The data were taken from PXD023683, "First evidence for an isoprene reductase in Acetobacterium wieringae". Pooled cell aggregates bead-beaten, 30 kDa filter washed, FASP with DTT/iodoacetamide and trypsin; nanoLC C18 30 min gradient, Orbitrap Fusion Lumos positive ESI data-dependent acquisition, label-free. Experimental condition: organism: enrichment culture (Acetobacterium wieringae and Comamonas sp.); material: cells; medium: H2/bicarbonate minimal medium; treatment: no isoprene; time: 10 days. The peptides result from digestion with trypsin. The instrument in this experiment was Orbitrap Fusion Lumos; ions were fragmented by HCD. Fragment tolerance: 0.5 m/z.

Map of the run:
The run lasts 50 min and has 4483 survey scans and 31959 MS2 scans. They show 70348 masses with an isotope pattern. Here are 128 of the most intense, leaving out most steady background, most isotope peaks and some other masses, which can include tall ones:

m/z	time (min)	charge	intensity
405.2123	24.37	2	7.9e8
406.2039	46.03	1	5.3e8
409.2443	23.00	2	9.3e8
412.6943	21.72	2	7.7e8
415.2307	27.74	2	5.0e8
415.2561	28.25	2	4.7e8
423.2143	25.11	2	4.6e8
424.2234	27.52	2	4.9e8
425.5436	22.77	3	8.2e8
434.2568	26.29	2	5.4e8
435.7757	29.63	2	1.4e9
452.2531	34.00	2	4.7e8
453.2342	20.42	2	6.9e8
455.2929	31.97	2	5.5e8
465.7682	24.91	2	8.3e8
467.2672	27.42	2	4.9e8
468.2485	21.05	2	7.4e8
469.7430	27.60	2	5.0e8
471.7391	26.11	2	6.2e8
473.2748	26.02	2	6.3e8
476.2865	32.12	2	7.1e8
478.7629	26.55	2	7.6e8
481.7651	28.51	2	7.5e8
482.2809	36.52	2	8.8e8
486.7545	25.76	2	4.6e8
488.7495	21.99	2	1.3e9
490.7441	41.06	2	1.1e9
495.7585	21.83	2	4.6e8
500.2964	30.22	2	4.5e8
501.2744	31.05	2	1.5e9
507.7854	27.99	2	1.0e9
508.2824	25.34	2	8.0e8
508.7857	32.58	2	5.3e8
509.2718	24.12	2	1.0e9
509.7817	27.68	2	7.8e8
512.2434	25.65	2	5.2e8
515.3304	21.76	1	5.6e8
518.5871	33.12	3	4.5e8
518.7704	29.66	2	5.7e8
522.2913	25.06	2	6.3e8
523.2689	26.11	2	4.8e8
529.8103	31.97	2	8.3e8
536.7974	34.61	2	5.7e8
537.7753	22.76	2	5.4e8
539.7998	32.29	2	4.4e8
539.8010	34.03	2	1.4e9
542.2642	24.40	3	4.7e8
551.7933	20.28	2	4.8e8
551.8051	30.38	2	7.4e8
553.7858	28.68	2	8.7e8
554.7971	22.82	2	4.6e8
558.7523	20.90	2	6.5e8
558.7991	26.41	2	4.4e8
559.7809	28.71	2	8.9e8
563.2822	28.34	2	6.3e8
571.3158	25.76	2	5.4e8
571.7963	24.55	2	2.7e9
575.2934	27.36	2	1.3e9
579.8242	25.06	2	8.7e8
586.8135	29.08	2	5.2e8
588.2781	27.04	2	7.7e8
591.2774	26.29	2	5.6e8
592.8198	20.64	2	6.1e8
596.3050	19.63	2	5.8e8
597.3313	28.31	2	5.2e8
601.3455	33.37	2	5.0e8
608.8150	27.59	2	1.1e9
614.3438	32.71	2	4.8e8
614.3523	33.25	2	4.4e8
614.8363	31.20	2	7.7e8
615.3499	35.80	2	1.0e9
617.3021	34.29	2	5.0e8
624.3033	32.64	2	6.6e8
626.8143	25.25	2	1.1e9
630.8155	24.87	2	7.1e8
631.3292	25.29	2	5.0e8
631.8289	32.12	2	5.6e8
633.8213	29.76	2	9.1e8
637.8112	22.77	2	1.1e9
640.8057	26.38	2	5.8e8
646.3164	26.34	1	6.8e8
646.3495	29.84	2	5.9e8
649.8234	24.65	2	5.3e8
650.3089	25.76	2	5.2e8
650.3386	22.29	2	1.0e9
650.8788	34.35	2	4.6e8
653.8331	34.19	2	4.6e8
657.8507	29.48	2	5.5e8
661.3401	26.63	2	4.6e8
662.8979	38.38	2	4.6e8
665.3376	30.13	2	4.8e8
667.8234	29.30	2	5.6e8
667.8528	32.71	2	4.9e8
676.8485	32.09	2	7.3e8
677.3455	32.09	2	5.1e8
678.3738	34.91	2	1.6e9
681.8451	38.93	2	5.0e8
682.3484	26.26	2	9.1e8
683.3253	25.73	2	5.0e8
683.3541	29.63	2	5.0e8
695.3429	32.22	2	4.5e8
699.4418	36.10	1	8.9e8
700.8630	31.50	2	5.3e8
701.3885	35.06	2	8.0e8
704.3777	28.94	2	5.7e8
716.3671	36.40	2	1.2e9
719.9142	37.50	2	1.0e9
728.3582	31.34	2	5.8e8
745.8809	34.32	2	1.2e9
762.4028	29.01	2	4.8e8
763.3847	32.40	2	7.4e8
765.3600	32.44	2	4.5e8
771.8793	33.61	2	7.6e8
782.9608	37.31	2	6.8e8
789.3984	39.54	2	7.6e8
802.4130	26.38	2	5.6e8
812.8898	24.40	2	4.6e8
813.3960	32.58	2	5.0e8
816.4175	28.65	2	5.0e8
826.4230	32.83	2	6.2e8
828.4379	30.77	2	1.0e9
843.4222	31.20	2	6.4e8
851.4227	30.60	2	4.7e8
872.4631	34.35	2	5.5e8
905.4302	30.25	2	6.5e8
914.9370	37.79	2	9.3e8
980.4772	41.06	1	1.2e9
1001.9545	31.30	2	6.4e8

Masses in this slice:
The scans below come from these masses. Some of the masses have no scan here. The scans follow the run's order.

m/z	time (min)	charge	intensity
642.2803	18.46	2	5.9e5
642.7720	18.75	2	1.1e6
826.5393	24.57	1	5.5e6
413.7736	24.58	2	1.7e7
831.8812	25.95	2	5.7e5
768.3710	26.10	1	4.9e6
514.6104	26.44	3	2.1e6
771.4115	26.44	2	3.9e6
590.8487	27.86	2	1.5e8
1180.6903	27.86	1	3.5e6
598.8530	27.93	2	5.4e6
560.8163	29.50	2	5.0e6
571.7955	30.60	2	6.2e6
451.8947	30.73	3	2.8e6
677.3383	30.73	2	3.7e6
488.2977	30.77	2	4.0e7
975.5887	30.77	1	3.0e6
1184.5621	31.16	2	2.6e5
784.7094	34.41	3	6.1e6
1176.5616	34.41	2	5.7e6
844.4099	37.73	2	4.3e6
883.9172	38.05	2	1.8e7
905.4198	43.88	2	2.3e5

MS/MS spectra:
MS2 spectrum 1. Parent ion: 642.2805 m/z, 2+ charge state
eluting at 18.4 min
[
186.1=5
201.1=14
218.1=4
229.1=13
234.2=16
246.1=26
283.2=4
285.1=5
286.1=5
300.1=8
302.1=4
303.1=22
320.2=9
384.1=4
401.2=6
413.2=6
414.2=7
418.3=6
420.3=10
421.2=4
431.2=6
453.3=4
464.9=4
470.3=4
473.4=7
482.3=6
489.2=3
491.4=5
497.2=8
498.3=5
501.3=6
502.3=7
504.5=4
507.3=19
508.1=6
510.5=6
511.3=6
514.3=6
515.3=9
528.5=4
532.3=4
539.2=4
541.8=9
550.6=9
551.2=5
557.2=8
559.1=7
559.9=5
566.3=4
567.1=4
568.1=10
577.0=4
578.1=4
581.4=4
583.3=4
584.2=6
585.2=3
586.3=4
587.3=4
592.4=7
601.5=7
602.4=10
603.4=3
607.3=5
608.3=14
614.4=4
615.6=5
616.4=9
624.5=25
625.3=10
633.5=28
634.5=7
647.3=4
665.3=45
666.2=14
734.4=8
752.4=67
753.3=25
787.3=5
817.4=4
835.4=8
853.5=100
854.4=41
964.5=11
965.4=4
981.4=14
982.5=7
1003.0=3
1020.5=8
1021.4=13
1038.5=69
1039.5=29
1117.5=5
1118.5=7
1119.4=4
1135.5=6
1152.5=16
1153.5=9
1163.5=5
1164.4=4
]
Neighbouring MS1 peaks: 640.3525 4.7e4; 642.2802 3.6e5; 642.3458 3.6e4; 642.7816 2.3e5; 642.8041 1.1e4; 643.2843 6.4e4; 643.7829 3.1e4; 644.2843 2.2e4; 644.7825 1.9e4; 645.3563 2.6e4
Assignments: 218.1 a2, 229.1 b2-NH3, 234.2 y2, 246.1 b2, 285.1 b3-H2O, 286.1 b3-NH3, 303.1 b3, 413.2 b4-H2O, 414.2 b4-NH3, 420.3 y4, 421.2 y4+i, 431.2 b4, 489.2 y5-H2O, 507.3 y5, 508.1 y5+i, 514.3 b5-H2O, 515.3 b5-NH3, 532.3 b5, 608.3 y6, 633.5 precursor-H2O(2+), 647.3 y7-H2O, 665.3 y7, 666.2 y7+i, 734.4 y8-H2O, 752.4 y8, 753.3 y8+i, 835.4 y9-H2O, 853.5 y9, 854.4 y9+i, 964.5 y10-NH3, 965.4 y10-NH3+i, 981.4 y10, 982.5 y10+i, 1020.5 y11-H2O, 1021.4 y11-NH3, 1038.5 y11, 1039.5 y11+i, 1135.5 y12-NH3, 1152.5 y12, 1153.5 y12+i
Candidates, best first:
1. MNGQTSGTSGESK, probability 0.99

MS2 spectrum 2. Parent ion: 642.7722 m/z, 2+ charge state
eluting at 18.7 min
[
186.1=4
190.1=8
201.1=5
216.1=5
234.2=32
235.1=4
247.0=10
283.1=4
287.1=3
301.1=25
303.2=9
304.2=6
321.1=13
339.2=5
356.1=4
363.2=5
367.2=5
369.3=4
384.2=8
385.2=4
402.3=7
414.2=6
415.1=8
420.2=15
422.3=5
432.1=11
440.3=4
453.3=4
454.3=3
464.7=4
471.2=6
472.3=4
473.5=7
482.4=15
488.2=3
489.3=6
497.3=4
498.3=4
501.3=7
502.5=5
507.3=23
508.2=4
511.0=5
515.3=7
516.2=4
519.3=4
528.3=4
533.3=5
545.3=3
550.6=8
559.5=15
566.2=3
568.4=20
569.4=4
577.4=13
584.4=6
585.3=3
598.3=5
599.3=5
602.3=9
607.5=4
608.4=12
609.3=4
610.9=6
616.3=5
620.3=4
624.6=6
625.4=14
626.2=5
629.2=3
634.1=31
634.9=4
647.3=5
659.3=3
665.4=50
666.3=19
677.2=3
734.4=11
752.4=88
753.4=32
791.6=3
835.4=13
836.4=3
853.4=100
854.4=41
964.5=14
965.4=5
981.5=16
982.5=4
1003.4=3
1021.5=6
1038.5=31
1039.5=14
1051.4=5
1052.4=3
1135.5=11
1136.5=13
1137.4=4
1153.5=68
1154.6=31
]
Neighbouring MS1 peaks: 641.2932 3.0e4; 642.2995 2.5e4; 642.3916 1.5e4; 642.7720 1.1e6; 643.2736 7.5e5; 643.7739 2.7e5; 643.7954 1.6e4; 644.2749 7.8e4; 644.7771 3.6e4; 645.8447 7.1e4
Against scan 1, the neutral mass is about 0.98 Da heavier. Recurring here: scan 1's y4, y5, y6, y7, y8, y9, y10 and y11.
Assignments: 234.2 y2, 247.0 b2, 287.1 b3-NH3, 304.2 b3, 363.2 y3, 402.3 y4-H2O, 414.2 b4-H2O, 415.1 b4-NH3, 420.2 y4, 432.1 b4, 482.4 y10-H2O(2+), 489.3 y5-H2O, 507.3 y5, 508.2 y5+i, 515.3 b5-H2O, 533.3 b5, 568.4 y12-H2O(2+), 577.4 y12(2+), 602.3 b6-H2O, 608.4 y6, 609.3 y6+i, 620.3 b6, 634.1 precursor-H2O(2+), 647.3 y7-H2O, 659.3 b7-H2O, 665.4 y7, 666.3 y7+i, 677.2 b7, 734.4 y8-H2O, 752.4 y8, 753.4 y8+i, 835.4 y9-H2O, 853.4 y9, 854.4 y9+i, 964.5 y10-NH3, 965.4 y10-NH3+i, 981.5 y10, 982.5 y10+i, 1021.5 y11-NH3, 1038.5 y11, 1039.5 y11+i, 1051.4 b11, 1052.4 b11+i, 1135.5 y12-H2O, 1136.5 y12-NH3, 1137.4 y12-NH3+i, 1153.5 y12, 1154.6 y12+i
Candidates, best first:
1. MN(deam)GQTSGTSGESK, probability 0.98

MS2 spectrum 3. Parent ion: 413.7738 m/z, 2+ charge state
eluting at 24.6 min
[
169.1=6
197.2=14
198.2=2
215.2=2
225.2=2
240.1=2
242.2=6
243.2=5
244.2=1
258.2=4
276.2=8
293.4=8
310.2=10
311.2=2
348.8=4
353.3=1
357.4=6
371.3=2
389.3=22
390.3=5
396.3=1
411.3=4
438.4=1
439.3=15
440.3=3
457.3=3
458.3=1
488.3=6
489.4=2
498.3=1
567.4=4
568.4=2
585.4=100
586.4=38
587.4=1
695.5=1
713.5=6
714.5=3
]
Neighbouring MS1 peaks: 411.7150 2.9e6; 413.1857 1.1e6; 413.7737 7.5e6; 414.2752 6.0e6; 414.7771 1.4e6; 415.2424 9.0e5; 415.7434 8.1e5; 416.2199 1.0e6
Assignments: 225.2 b2-NH3, 242.2 b2, 258.2 y2-H2O, 276.2 y2, 293.4 y5(2+), 357.4 y6(2+), 371.3 y3-H2O, 389.3 y3, 390.3 y3+i, 438.4 b4, 488.3 y4, 489.4 y4+i, 567.4 y5-H2O, 585.4 y5, 586.4 y5+i, 713.5 y6, 714.5 y6+i
Candidates, best first:
1. IKPVLEK, probability 0.90

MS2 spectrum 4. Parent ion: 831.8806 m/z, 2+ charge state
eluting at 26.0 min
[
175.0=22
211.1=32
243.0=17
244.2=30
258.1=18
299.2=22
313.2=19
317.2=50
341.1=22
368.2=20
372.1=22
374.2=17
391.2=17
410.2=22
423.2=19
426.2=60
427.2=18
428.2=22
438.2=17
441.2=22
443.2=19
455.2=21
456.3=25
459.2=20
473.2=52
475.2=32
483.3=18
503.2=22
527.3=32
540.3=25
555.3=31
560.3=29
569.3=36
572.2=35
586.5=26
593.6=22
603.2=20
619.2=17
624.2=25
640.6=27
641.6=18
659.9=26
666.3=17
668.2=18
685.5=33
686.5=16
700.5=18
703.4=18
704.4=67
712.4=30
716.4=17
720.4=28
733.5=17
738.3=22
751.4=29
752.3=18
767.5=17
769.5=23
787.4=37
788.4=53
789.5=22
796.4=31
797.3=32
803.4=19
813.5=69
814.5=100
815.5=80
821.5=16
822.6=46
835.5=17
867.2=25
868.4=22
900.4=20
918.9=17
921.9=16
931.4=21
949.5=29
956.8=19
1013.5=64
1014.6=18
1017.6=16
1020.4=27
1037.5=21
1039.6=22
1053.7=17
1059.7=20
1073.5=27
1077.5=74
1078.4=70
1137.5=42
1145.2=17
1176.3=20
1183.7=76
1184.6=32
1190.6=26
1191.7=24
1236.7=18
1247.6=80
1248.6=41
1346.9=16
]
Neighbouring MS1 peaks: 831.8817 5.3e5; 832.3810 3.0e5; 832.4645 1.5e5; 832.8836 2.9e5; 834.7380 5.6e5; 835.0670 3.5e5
Assignments: 175.0 a2, 299.2 b3-H2O, 317.2 b3, 423.2 y3, 455.2 b5-H2O, 473.2 b5, 475.2 y7(2+), 560.3 y4, 569.3 b6-NH3, 803.4 y6-H2O, 821.5 y6, 822.6 precursor-H2O(2+), 931.4 y7-H2O, 949.5 y7, 1020.4 y8, 1077.5 y9, 1190.6 y10, 1191.7 y10+i, 1247.6 y11, 1248.6 y11+i
Candidates, best first:
1. DSNVGIGAQNM(ox)HFEK, probability 0.99

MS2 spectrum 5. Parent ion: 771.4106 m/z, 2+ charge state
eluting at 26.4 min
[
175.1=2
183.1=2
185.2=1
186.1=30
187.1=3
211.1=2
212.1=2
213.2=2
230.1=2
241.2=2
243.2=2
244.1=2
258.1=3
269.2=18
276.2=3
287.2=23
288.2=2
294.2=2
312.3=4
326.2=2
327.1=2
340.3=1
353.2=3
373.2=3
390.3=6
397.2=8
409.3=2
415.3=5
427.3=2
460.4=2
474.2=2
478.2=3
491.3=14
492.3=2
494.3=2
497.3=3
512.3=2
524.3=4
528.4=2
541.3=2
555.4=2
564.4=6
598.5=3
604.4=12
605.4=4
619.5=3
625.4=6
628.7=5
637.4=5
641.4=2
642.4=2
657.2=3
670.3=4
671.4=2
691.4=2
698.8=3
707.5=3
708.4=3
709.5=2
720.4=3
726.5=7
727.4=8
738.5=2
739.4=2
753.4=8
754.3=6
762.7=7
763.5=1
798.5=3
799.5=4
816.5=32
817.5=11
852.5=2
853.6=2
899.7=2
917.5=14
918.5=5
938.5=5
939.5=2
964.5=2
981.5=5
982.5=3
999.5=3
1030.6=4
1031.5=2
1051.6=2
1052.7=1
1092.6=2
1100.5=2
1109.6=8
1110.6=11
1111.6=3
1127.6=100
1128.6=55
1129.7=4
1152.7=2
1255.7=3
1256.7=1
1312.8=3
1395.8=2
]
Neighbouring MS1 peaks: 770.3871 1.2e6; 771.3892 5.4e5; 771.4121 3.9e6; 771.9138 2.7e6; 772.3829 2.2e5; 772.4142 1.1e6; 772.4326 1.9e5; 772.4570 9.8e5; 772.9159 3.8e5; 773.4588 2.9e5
Assignments: 212.1 b3-H2O, 230.1 b3, 258.1 y2-H2O, 269.2 b4-H2O, 276.2 y2, 287.2 b4, 373.2 y3-NH3, 390.3 y3, 397.2 b5-H2O, 415.3 b5, 491.3 y4, 492.3 y4+i, 512.3 b6, 564.4 y10(2+), 604.4 y5, 605.4 y5+i, 625.4 b7, 707.5 y13(2+), 726.5 b8, 798.5 y7-H2O, 799.5 y7-NH3, 816.5 y7, 817.5 y7+i, 917.5 y8, 918.5 y8+i, 938.5 b10, 939.5 b10+i, 1030.6 y9, 1031.5 y9+i, 1051.6 b11, 1052.7 b11+i, 1109.6 y10-H2O, 1110.6 y10-NH3, 1111.6 y10-NH3+i, 1127.6 y10, 1128.6 y10+i, 1152.7 b12, 1255.7 y11, 1256.7 y11+i, 1312.8 y12
Candidates, best first:
1. GATGKPLTPDITNEK, probability 0.99

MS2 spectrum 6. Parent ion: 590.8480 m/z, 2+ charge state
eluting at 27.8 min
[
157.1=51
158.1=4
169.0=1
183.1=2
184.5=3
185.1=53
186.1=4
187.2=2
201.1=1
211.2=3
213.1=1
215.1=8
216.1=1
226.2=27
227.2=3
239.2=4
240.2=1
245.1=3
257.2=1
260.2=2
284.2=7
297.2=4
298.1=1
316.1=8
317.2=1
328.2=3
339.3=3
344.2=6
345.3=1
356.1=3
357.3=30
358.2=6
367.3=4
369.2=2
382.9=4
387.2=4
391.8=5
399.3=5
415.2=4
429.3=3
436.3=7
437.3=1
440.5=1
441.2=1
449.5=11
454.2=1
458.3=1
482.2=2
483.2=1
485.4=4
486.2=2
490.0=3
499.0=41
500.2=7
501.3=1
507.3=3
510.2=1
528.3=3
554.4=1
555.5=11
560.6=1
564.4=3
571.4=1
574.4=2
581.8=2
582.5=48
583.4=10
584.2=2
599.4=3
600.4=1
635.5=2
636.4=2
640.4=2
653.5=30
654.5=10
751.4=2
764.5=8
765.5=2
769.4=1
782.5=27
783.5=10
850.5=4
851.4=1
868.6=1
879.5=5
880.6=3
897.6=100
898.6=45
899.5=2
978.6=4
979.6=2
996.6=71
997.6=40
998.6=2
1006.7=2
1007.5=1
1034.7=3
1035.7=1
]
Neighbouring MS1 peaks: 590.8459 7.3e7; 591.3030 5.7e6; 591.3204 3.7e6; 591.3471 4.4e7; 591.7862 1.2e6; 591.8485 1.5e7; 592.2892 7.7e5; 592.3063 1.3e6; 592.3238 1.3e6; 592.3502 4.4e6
Assignments: 157.1 a2, 185.1 b2, 260.2 y2, 284.2 b3, 339.3 y3-H2O, 357.3 y3, 358.2 y3+i, 391.8 y7(2+), 399.3 b4, 449.5 y8(2+), 485.4 y4, 499.0 y9(2+), 528.3 b5, 555.5 y10(2+), 564.4 y5-H2O, 582.5 y5, 583.4 y5+i, 599.4 b6, 600.4 b6+i, 653.5 y6, 654.5 y6+i, 764.5 y7-H2O, 782.5 y7, 783.5 y7+i, 879.5 y8-H2O, 897.6 y8, 898.6 y8+i, 978.6 y9-H2O, 996.6 y9, 997.6 y9+i, 1034.7 b10, 1035.7 b10+i
Candidates, best first:
1. ALVDEAPKPLK, probability 0.99

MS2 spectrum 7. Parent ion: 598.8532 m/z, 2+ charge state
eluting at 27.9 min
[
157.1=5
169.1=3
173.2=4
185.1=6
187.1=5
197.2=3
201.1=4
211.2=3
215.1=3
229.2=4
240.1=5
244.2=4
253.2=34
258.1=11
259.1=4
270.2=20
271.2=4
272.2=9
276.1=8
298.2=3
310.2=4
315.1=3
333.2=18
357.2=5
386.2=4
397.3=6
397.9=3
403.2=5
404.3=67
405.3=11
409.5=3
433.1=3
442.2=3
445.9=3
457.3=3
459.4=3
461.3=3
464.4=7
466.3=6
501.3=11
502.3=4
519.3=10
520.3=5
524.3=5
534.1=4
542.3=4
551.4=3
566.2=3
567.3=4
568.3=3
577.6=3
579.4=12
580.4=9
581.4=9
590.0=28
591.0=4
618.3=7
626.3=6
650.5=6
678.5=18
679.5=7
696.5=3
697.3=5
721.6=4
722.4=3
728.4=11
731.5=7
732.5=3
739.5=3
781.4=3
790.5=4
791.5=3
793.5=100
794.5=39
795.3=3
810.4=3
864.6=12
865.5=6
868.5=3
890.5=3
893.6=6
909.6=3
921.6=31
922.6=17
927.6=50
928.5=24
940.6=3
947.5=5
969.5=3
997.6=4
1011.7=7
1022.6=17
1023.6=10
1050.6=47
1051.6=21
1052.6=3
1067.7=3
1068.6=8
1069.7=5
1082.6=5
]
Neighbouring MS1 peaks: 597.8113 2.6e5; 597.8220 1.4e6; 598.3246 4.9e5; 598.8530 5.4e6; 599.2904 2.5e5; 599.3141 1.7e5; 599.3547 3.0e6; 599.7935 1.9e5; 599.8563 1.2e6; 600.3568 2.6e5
Assignments: 253.2 b2-NH3, 258.1 y2-H2O, 270.2 b2, 276.1 y2, 333.2 y3, 386.2 y4-H2O, 404.3 y4, 405.3 y4+i, 466.3 b4, 501.3 y5-H2O, 519.3 y5, 520.3 y5+i, 579.4 b5, 590.0 precursor-H2O(2+), 618.3 y6, 678.5 b6, 679.5 b6+i, 731.5 y7, 732.5 y7+i, 793.5 b7, 794.5 b7+i, 864.6 b8, 865.5 b8+i, 909.6 y9-H2O, 921.6 b9, 922.6 b9+i, 927.6 y9, 928.5 y9+i, 1022.6 a10, 1050.6 b10, 1051.6 b10+i
Candidates, best first:
1. IRPVLVDAGEK, probability 0.99

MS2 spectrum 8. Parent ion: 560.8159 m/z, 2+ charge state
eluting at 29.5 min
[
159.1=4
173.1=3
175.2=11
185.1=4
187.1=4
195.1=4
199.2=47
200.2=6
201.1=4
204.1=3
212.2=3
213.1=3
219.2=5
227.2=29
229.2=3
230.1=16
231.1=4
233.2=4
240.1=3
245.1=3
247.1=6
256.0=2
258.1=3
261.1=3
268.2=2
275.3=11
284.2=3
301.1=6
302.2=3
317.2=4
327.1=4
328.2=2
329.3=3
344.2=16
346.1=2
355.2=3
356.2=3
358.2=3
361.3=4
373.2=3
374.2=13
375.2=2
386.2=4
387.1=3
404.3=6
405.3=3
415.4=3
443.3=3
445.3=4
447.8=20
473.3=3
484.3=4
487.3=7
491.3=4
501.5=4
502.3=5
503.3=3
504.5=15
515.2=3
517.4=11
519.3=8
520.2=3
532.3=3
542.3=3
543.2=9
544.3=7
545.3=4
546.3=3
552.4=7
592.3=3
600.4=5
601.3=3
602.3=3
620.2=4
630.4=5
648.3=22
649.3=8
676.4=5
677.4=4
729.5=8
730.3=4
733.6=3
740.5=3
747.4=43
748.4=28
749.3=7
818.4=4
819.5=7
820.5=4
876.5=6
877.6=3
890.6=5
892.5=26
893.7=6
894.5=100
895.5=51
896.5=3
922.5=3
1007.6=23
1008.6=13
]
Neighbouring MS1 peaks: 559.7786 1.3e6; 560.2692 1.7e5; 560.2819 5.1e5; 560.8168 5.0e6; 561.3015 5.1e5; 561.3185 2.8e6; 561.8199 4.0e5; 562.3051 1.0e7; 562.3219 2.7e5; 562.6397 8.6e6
Assignments: 199.2 a2, 227.2 b2, 275.3 y2, 374.2 b3 or y6(2+), 386.2 y3-H2O, 404.3 y3, 447.8 y7(2+), 473.3 b4, 502.3 y4-NH3, 504.5 y8(2+), 519.3 y4, 520.2 y4+i, 630.4 y5-H2O, 648.3 y5, 649.3 y5+i, 729.5 y6-H2O, 747.4 y6, 876.5 y7-H2O, 894.5 y7, 895.5 y7+i, 1007.6 y8, 1008.6 y8+i
Candidates, best first:
1. ILFVEDEKK, probability 0.99

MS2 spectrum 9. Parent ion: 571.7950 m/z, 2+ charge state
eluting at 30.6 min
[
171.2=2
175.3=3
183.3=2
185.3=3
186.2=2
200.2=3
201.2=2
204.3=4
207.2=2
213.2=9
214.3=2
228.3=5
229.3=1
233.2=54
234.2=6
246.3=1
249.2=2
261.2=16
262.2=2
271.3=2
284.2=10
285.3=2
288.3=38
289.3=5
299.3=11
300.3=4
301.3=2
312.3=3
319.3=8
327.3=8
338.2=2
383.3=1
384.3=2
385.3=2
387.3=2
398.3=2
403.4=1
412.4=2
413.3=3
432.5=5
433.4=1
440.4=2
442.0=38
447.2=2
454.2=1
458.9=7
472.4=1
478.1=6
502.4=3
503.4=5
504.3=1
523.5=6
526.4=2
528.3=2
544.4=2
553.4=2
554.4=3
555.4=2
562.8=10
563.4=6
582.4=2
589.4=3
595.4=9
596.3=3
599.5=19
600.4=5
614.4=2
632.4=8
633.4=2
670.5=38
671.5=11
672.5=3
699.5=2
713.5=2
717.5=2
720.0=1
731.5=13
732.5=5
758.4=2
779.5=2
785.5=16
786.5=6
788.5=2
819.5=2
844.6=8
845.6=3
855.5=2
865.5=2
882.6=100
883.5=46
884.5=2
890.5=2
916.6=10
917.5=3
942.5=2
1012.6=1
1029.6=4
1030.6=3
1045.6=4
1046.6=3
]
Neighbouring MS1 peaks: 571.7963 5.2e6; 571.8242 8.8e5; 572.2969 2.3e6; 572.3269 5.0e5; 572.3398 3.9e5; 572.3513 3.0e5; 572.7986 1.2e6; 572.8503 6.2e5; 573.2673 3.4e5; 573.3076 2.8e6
Assignments: 175.3 y1, 233.2 a2, 261.2 b2, 271.3 y2-NH3, 288.3 y2, 442.0 y8(2+), 502.4 y4, 562.8 precursor-H2O(2+), 599.5 y5, 600.4 y5+i, 670.5 y6, 671.5 y6+i, 785.5 y7, 786.5 y7+i, 865.5 y8-NH3, 882.6 y8, 883.5 y8+i, 1045.6 y9, 1046.6 y9+i
Candidates, best first:
1. PYPDAPVDIR, probability 0.99

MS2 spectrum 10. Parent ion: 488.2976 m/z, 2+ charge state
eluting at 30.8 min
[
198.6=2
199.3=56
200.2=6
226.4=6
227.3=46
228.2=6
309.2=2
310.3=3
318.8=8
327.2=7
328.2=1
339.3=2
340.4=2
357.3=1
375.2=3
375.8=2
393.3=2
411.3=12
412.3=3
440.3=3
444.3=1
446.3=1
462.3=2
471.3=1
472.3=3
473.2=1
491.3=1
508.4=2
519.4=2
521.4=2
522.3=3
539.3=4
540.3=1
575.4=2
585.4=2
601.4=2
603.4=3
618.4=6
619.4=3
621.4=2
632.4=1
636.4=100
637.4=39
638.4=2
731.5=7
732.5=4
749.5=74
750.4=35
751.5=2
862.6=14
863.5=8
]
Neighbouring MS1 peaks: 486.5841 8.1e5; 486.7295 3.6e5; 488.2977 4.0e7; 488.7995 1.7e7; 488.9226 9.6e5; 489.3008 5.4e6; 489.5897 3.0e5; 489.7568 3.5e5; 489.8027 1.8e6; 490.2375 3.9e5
Assignments: 199.3 a2, 227.3 b2, 310.3 y2, 318.8 y5(2+), 375.2 y6(2+), 411.3 y3, 412.3 y3+i, 522.3 y4-NH3, 539.3 y4, 540.3 y4+i, 618.4 y5-H2O, 636.4 y5, 637.4 y5+i, 731.5 y6-H2O, 749.5 y6, 750.4 y6+i, 862.6 y7, 863.5 y7+i
Candidates, best first:
1. IIIPQTYK, probability 0.95

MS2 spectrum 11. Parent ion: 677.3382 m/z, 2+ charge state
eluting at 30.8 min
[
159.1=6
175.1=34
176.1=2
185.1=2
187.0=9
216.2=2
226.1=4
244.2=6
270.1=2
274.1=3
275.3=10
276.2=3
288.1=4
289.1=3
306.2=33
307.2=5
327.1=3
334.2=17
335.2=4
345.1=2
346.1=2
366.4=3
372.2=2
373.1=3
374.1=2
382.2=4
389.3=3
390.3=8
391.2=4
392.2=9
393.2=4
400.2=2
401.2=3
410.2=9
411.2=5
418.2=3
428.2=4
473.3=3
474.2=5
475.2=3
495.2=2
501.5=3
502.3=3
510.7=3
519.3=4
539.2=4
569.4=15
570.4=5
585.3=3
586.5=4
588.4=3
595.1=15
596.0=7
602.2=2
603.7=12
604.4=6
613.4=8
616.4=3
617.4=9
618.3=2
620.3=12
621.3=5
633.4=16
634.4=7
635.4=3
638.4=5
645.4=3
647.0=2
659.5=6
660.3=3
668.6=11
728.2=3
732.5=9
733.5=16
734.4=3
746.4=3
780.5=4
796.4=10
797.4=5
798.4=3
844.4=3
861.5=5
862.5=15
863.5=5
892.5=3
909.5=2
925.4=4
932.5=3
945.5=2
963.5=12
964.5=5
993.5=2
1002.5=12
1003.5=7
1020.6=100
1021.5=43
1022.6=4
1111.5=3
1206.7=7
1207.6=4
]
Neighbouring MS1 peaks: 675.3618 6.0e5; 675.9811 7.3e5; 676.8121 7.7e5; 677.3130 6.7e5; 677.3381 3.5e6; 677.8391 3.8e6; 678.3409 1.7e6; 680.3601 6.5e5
Assignments: 159.1 imm W, 275.3 y2, 306.2 a2, 334.2 b2, 372.2 y3-H2O, 390.3 y3, 391.2 b3, 474.2 b4-H2O, 519.3 y4, 603.7 y10(2+), 620.3 y5, 621.3 b5, 668.6 precursor-H2O(2+), 733.5 y6, 734.4 b6, 844.4 y7-H2O, 862.5 y7, 863.5 y7+i, 945.5 y8-H2O, 963.5 y8, 1002.5 y9-H2O, 1020.6 y9, 1021.5 y9+i, 1206.7 y10
Candidates, best first:
1. FWGTELTEDKK, probability 0.99

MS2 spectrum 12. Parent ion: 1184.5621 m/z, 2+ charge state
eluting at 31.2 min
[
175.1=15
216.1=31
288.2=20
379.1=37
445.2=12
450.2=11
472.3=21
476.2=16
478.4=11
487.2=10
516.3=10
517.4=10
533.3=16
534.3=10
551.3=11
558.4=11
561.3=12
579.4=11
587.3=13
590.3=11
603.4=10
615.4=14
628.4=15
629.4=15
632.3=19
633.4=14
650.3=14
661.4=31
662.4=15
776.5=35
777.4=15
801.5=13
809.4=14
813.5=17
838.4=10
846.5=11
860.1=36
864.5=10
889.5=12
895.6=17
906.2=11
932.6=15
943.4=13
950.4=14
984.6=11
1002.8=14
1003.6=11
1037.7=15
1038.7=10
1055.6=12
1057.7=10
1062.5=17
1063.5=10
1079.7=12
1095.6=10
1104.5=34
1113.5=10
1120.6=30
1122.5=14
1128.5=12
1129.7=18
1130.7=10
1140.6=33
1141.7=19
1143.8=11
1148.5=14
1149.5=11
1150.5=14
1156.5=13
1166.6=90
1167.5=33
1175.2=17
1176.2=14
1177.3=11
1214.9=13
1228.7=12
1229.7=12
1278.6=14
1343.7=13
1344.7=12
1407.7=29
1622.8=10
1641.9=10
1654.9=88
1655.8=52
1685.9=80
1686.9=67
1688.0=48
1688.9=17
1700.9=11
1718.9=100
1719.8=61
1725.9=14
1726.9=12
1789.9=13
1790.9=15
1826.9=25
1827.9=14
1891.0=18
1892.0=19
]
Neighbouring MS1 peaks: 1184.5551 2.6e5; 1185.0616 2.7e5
Assignments: 175.1 y1, 216.1 b2, 379.1 b3, 450.2 a4, 476.2 y4, 478.4 b4, 551.3 a5, 561.3 b5-H2O, 579.4 b5, 590.3 y5, 632.3 b6-H2O, 650.3 b6, 661.4 y6, 662.4 y6+i, 776.5 y7, 777.4 y7+i, 860.1 y15(2+), 889.5 y8, 895.6 y16(2+), 1003.6 y9, 1150.5 y10, 1278.6 y11, 1407.7 y12, 1718.9 y15, 1719.8 y15+i, 1789.9 y16, 1790.9 y16+i, 1891.0 y17, 1892.0 y17+i
Candidates, best first:
1. TNYVTAPTIEQM(ox)NIDANTEAR, probability 0.99

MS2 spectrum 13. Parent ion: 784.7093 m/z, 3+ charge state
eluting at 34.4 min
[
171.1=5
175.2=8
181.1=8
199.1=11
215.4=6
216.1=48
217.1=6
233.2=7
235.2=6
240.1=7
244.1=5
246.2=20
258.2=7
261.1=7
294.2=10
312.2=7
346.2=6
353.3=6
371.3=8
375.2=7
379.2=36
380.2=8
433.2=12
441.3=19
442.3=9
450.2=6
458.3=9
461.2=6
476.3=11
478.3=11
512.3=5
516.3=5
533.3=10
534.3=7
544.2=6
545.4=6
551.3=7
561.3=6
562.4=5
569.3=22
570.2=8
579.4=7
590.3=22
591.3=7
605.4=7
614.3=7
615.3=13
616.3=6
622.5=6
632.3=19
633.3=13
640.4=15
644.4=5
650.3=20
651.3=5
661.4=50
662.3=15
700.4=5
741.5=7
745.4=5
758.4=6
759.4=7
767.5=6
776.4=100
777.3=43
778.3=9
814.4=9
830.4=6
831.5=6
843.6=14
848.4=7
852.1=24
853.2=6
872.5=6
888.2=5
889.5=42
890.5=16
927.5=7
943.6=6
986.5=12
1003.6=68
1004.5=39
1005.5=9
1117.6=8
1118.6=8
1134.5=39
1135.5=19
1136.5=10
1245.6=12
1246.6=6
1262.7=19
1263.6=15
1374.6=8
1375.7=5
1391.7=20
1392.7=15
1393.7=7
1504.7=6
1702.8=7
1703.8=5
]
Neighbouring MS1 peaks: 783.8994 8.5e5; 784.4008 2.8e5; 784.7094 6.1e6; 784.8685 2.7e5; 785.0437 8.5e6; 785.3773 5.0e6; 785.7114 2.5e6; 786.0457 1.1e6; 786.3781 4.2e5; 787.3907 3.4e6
Against scan 12, the neutral mass is about 16.00 Da lighter. Shared peaks include scan 12's b6, y1, y4, y5, y6, y7, y8 and y9. Shifted by that mass, divided by the ion's charge: that scan's y10 to 1134.5, y11 to 1262.7, y12 to 1391.7, y15 to 1702.8, y15(2+) to 852.1.
Assignments: 175.2 y1, 199.1 b2-NH3, 216.1 b2, 246.2 y2, 375.2 y3, 379.2 b3, 380.2 b3+i, 450.2 a4, 458.3 y4-H2O, 461.2 b4-NH3, 476.3 y4, 478.3 b4, 551.3 a5, 561.3 b5-H2O, 579.4 b5, 590.3 y5, 591.3 y5+i, 644.4 y6-NH3, 650.3 b6, 651.3 b6+i, 661.4 y6, 662.3 y6+i, 758.4 y7-H2O, 759.4 y7-NH3, 776.4 y7, 777.3 y7+i, 830.4 b8-H2O, 831.5 b8-NH3, 848.4 b8, 852.1 y15(2+), 872.5 y8-NH3, 889.5 y8, 890.5 y8+i, 943.6 b9-H2O, 986.5 y9-NH3, 1003.6 y9, 1004.5 y9+i, 1134.5 y10, 1135.5 y10+i, 1245.6 y11-NH3, 1246.6 y11-NH3+i, 1262.7 y11, 1263.6 y11+i, 1374.6 y12-NH3, 1375.7 y12-NH3+i, 1391.7 y12, 1392.7 y12+i, 1504.7 y13, 1702.8 y15, 1703.8 y15+i
Candidates, best first:
1. TNYVTAPTIEQMNIDANTEAR, probability 0.99

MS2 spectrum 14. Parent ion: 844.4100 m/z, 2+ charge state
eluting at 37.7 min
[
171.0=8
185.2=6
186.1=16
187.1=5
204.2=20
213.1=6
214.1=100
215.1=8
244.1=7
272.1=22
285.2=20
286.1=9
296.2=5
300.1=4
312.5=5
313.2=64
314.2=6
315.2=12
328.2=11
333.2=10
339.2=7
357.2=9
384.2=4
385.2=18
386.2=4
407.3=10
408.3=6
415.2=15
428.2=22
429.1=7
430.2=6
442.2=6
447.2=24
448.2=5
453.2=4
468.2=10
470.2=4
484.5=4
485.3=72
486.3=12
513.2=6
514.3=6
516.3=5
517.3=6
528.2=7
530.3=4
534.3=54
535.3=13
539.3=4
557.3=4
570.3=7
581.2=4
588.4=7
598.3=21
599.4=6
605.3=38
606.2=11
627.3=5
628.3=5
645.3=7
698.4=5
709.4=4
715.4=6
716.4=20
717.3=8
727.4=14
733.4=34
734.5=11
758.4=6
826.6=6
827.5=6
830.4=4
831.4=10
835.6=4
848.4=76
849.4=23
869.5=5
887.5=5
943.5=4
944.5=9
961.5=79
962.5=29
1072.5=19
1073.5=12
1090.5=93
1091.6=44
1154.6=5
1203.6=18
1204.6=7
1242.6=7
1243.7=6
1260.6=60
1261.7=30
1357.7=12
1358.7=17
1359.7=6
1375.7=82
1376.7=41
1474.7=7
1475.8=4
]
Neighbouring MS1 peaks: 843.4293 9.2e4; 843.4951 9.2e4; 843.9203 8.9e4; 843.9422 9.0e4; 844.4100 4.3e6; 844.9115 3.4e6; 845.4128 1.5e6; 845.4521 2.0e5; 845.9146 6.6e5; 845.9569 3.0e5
Assignments: 186.1 a2 or y2-H2O, 204.2 y2, 214.1 b2, 285.2 a3, 313.2 b3, 315.2 y3-H2O, 333.2 y3, 428.2 b4, 429.1 b4+i, 447.2 y4, 448.2 y4+i, 468.2 b5-NH3, 485.3 b5, 486.3 b5+i, 516.3 y5-H2O, 517.3 y5-NH3, 534.3 y5, 535.3 y5+i, 570.3 a6, 598.3 b6, 599.4 b6+i, 605.3 y6, 606.2 y6+i, 709.4 b7-H2O, 715.4 y7-H2O, 716.4 y7-NH3, 717.3 y7-NH3+i, 727.4 b7, 733.4 y7, 734.5 y7+i, 830.4 y8-H2O, 831.4 y8-NH3, 835.6 precursor-H2O(2+), 848.4 y8, 849.4 y8+i, 943.5 y9-H2O, 944.5 y9-NH3, 961.5 y9, 962.5 y9+i, 1072.5 y10-H2O, 1090.5 y10, 1091.6 y10+i, 1154.6 b11, 1203.6 y11, 1204.6 y11+i, 1242.6 y12-H2O, 1243.7 y12-H2O+i, 1260.6 y12, 1261.7 y12+i, 1357.7 y13-H2O, 1358.7 y13-NH3, 1359.7 y13-NH3+i, 1375.7 y13, 1376.7 y13+i, 1474.7 y14, 1475.8 y14+i
Candidates, best first:
1. (carb)-GLVDGLELDQASNEGK, probability 0.90

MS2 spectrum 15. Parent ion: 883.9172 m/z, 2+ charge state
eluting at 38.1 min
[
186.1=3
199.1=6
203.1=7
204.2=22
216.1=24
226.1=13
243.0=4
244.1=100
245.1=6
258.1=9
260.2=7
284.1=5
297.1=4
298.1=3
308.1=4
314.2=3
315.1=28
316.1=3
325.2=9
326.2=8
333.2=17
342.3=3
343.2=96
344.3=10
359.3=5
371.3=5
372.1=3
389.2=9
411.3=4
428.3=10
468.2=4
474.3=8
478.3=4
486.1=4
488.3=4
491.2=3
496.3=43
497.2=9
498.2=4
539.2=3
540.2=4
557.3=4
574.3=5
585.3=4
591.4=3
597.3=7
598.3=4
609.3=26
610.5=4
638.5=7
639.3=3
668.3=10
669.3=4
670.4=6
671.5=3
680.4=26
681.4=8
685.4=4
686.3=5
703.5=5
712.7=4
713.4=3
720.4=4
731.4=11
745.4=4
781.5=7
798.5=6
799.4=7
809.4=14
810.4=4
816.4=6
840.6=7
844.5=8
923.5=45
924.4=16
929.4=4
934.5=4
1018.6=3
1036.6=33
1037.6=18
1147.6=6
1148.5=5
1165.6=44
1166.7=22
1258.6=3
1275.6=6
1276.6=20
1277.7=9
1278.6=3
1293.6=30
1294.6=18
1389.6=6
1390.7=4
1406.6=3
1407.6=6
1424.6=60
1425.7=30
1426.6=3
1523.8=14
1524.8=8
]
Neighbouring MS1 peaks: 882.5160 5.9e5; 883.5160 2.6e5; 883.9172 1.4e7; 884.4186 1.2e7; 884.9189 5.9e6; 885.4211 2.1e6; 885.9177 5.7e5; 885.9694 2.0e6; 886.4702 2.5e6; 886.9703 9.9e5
Assignments: 186.1 y2-H2O, 204.2 y2, 216.1 a2, 226.1 b2-H2O, 244.1 b2, 315.1 a3 or y3-H2O, 325.2 b3-H2O, 333.2 y3, 343.2 b3, 474.3 b4, 478.3 y4-H2O, 496.3 y4, 497.2 y4+i, 574.3 a5, 585.3 b5-NH3, 591.4 y5-H2O, 609.3 y5, 610.5 y5+i, 680.4 y6, 681.4 y6+i, 731.4 b6, 809.4 y7, 810.4 y7+i, 816.4 a7, 844.5 b7, 923.5 y8, 924.4 y8+i, 1018.6 y9-H2O, 1036.6 y9, 1037.6 y9+i, 1147.6 y10-H2O, 1165.6 y10, 1166.7 y10+i, 1275.6 y11-H2O, 1276.6 y11-NH3, 1277.7 y11-NH3+i, 1293.6 y11, 1294.6 y11+i, 1407.6 y12-NH3, 1424.6 y12, 1425.7 y12+i, 1523.8 y13, 1524.8 y13+i
Candidates, best first:
1. NEVMQEINEALYEGK, probability 0.99

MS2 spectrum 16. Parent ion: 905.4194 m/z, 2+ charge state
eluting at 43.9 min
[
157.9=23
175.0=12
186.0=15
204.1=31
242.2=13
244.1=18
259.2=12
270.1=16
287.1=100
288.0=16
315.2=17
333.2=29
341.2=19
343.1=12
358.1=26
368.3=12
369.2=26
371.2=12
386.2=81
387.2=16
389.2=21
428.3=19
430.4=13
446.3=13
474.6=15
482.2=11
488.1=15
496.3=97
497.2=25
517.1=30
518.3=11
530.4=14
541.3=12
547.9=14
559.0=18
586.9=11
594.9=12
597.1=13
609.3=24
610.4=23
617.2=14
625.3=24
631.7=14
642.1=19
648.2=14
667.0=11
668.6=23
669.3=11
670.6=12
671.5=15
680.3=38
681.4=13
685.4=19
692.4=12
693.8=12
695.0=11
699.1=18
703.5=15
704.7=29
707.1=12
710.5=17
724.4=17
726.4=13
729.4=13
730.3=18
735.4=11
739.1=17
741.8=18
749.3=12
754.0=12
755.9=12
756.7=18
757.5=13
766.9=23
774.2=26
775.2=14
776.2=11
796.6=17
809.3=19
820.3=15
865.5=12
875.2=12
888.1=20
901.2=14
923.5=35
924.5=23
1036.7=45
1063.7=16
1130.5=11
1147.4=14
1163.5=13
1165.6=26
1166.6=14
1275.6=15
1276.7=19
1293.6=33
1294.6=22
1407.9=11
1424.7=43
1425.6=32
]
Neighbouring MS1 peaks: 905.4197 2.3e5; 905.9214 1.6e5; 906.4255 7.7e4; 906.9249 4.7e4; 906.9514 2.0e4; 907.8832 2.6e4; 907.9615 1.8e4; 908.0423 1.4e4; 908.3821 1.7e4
Against scan 15, the neutral mass is about 43.00 Da heavier. Shared peaks include scan 15's y5, y6, y7, y8, y9, y10, y11 and y12. Moved by the same mass: scan 15's b2 to 287.1, b3 to 386.2, b4 to 517.1, b6 to 774.2.
Assignments: 157.9 b1, 204.1 y2, 270.1 b2-NH3, 287.1 b2, 333.2 y3, 358.1 a3, 369.2 b3-NH3, 386.2 b3, 387.2 b3+i, 496.3 y4, 497.2 y4+i, 517.1 b4, 518.3 b4+i, 609.3 y5, 617.2 a5, 680.3 y6, 681.4 y6+i, 774.2 b6, 775.2 b6+i, 809.3 y7, 923.5 y8, 924.5 y8+i, 1036.7 y9, 1130.5 b9, 1165.6 y10, 1166.6 y10+i, 1275.6 y11-H2O, 1293.6 y11, 1294.6 y11+i, 1424.7 y12, 1425.6 y12+i
Candidates, best first:
1. (carb)-NEVMQEINEALYEGK, probability 0.85
2. anything else, probability 0.15

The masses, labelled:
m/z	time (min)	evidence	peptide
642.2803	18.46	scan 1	MNGQTSGTSGESK
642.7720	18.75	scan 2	MN(deam)GQTSGTSGESK
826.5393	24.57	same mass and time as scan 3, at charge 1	IKPVLEK
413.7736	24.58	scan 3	IKPVLEK
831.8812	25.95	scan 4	DSNVGIGAQNM(ox)HFEK
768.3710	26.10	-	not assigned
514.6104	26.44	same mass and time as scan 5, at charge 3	GATGKPLTPDITNEK
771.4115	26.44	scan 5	GATGKPLTPDITNEK
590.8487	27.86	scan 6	ALVDEAPKPLK
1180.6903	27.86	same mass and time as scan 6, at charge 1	ALVDEAPKPLK
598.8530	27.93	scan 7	IRPVLVDAGEK
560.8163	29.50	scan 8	ILFVEDEKK
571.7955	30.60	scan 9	PYPDAPVDIR
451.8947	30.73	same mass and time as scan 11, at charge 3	FWGTELTEDKK
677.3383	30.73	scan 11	FWGTELTEDKK
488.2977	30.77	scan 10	IIIPQTYK
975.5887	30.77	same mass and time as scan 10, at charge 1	IIIPQTYK
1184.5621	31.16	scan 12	TNYVTAPTIEQM(ox)NIDANTEAR
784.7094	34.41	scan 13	TNYVTAPTIEQMNIDANTEAR
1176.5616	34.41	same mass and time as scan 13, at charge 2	TNYVTAPTIEQMNIDANTEAR
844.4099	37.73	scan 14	(carb)-GLVDGLELDQASNEGK
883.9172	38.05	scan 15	NEVMQEINEALYEGK
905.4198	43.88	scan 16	(carb)-NEVMQEINEALYEGK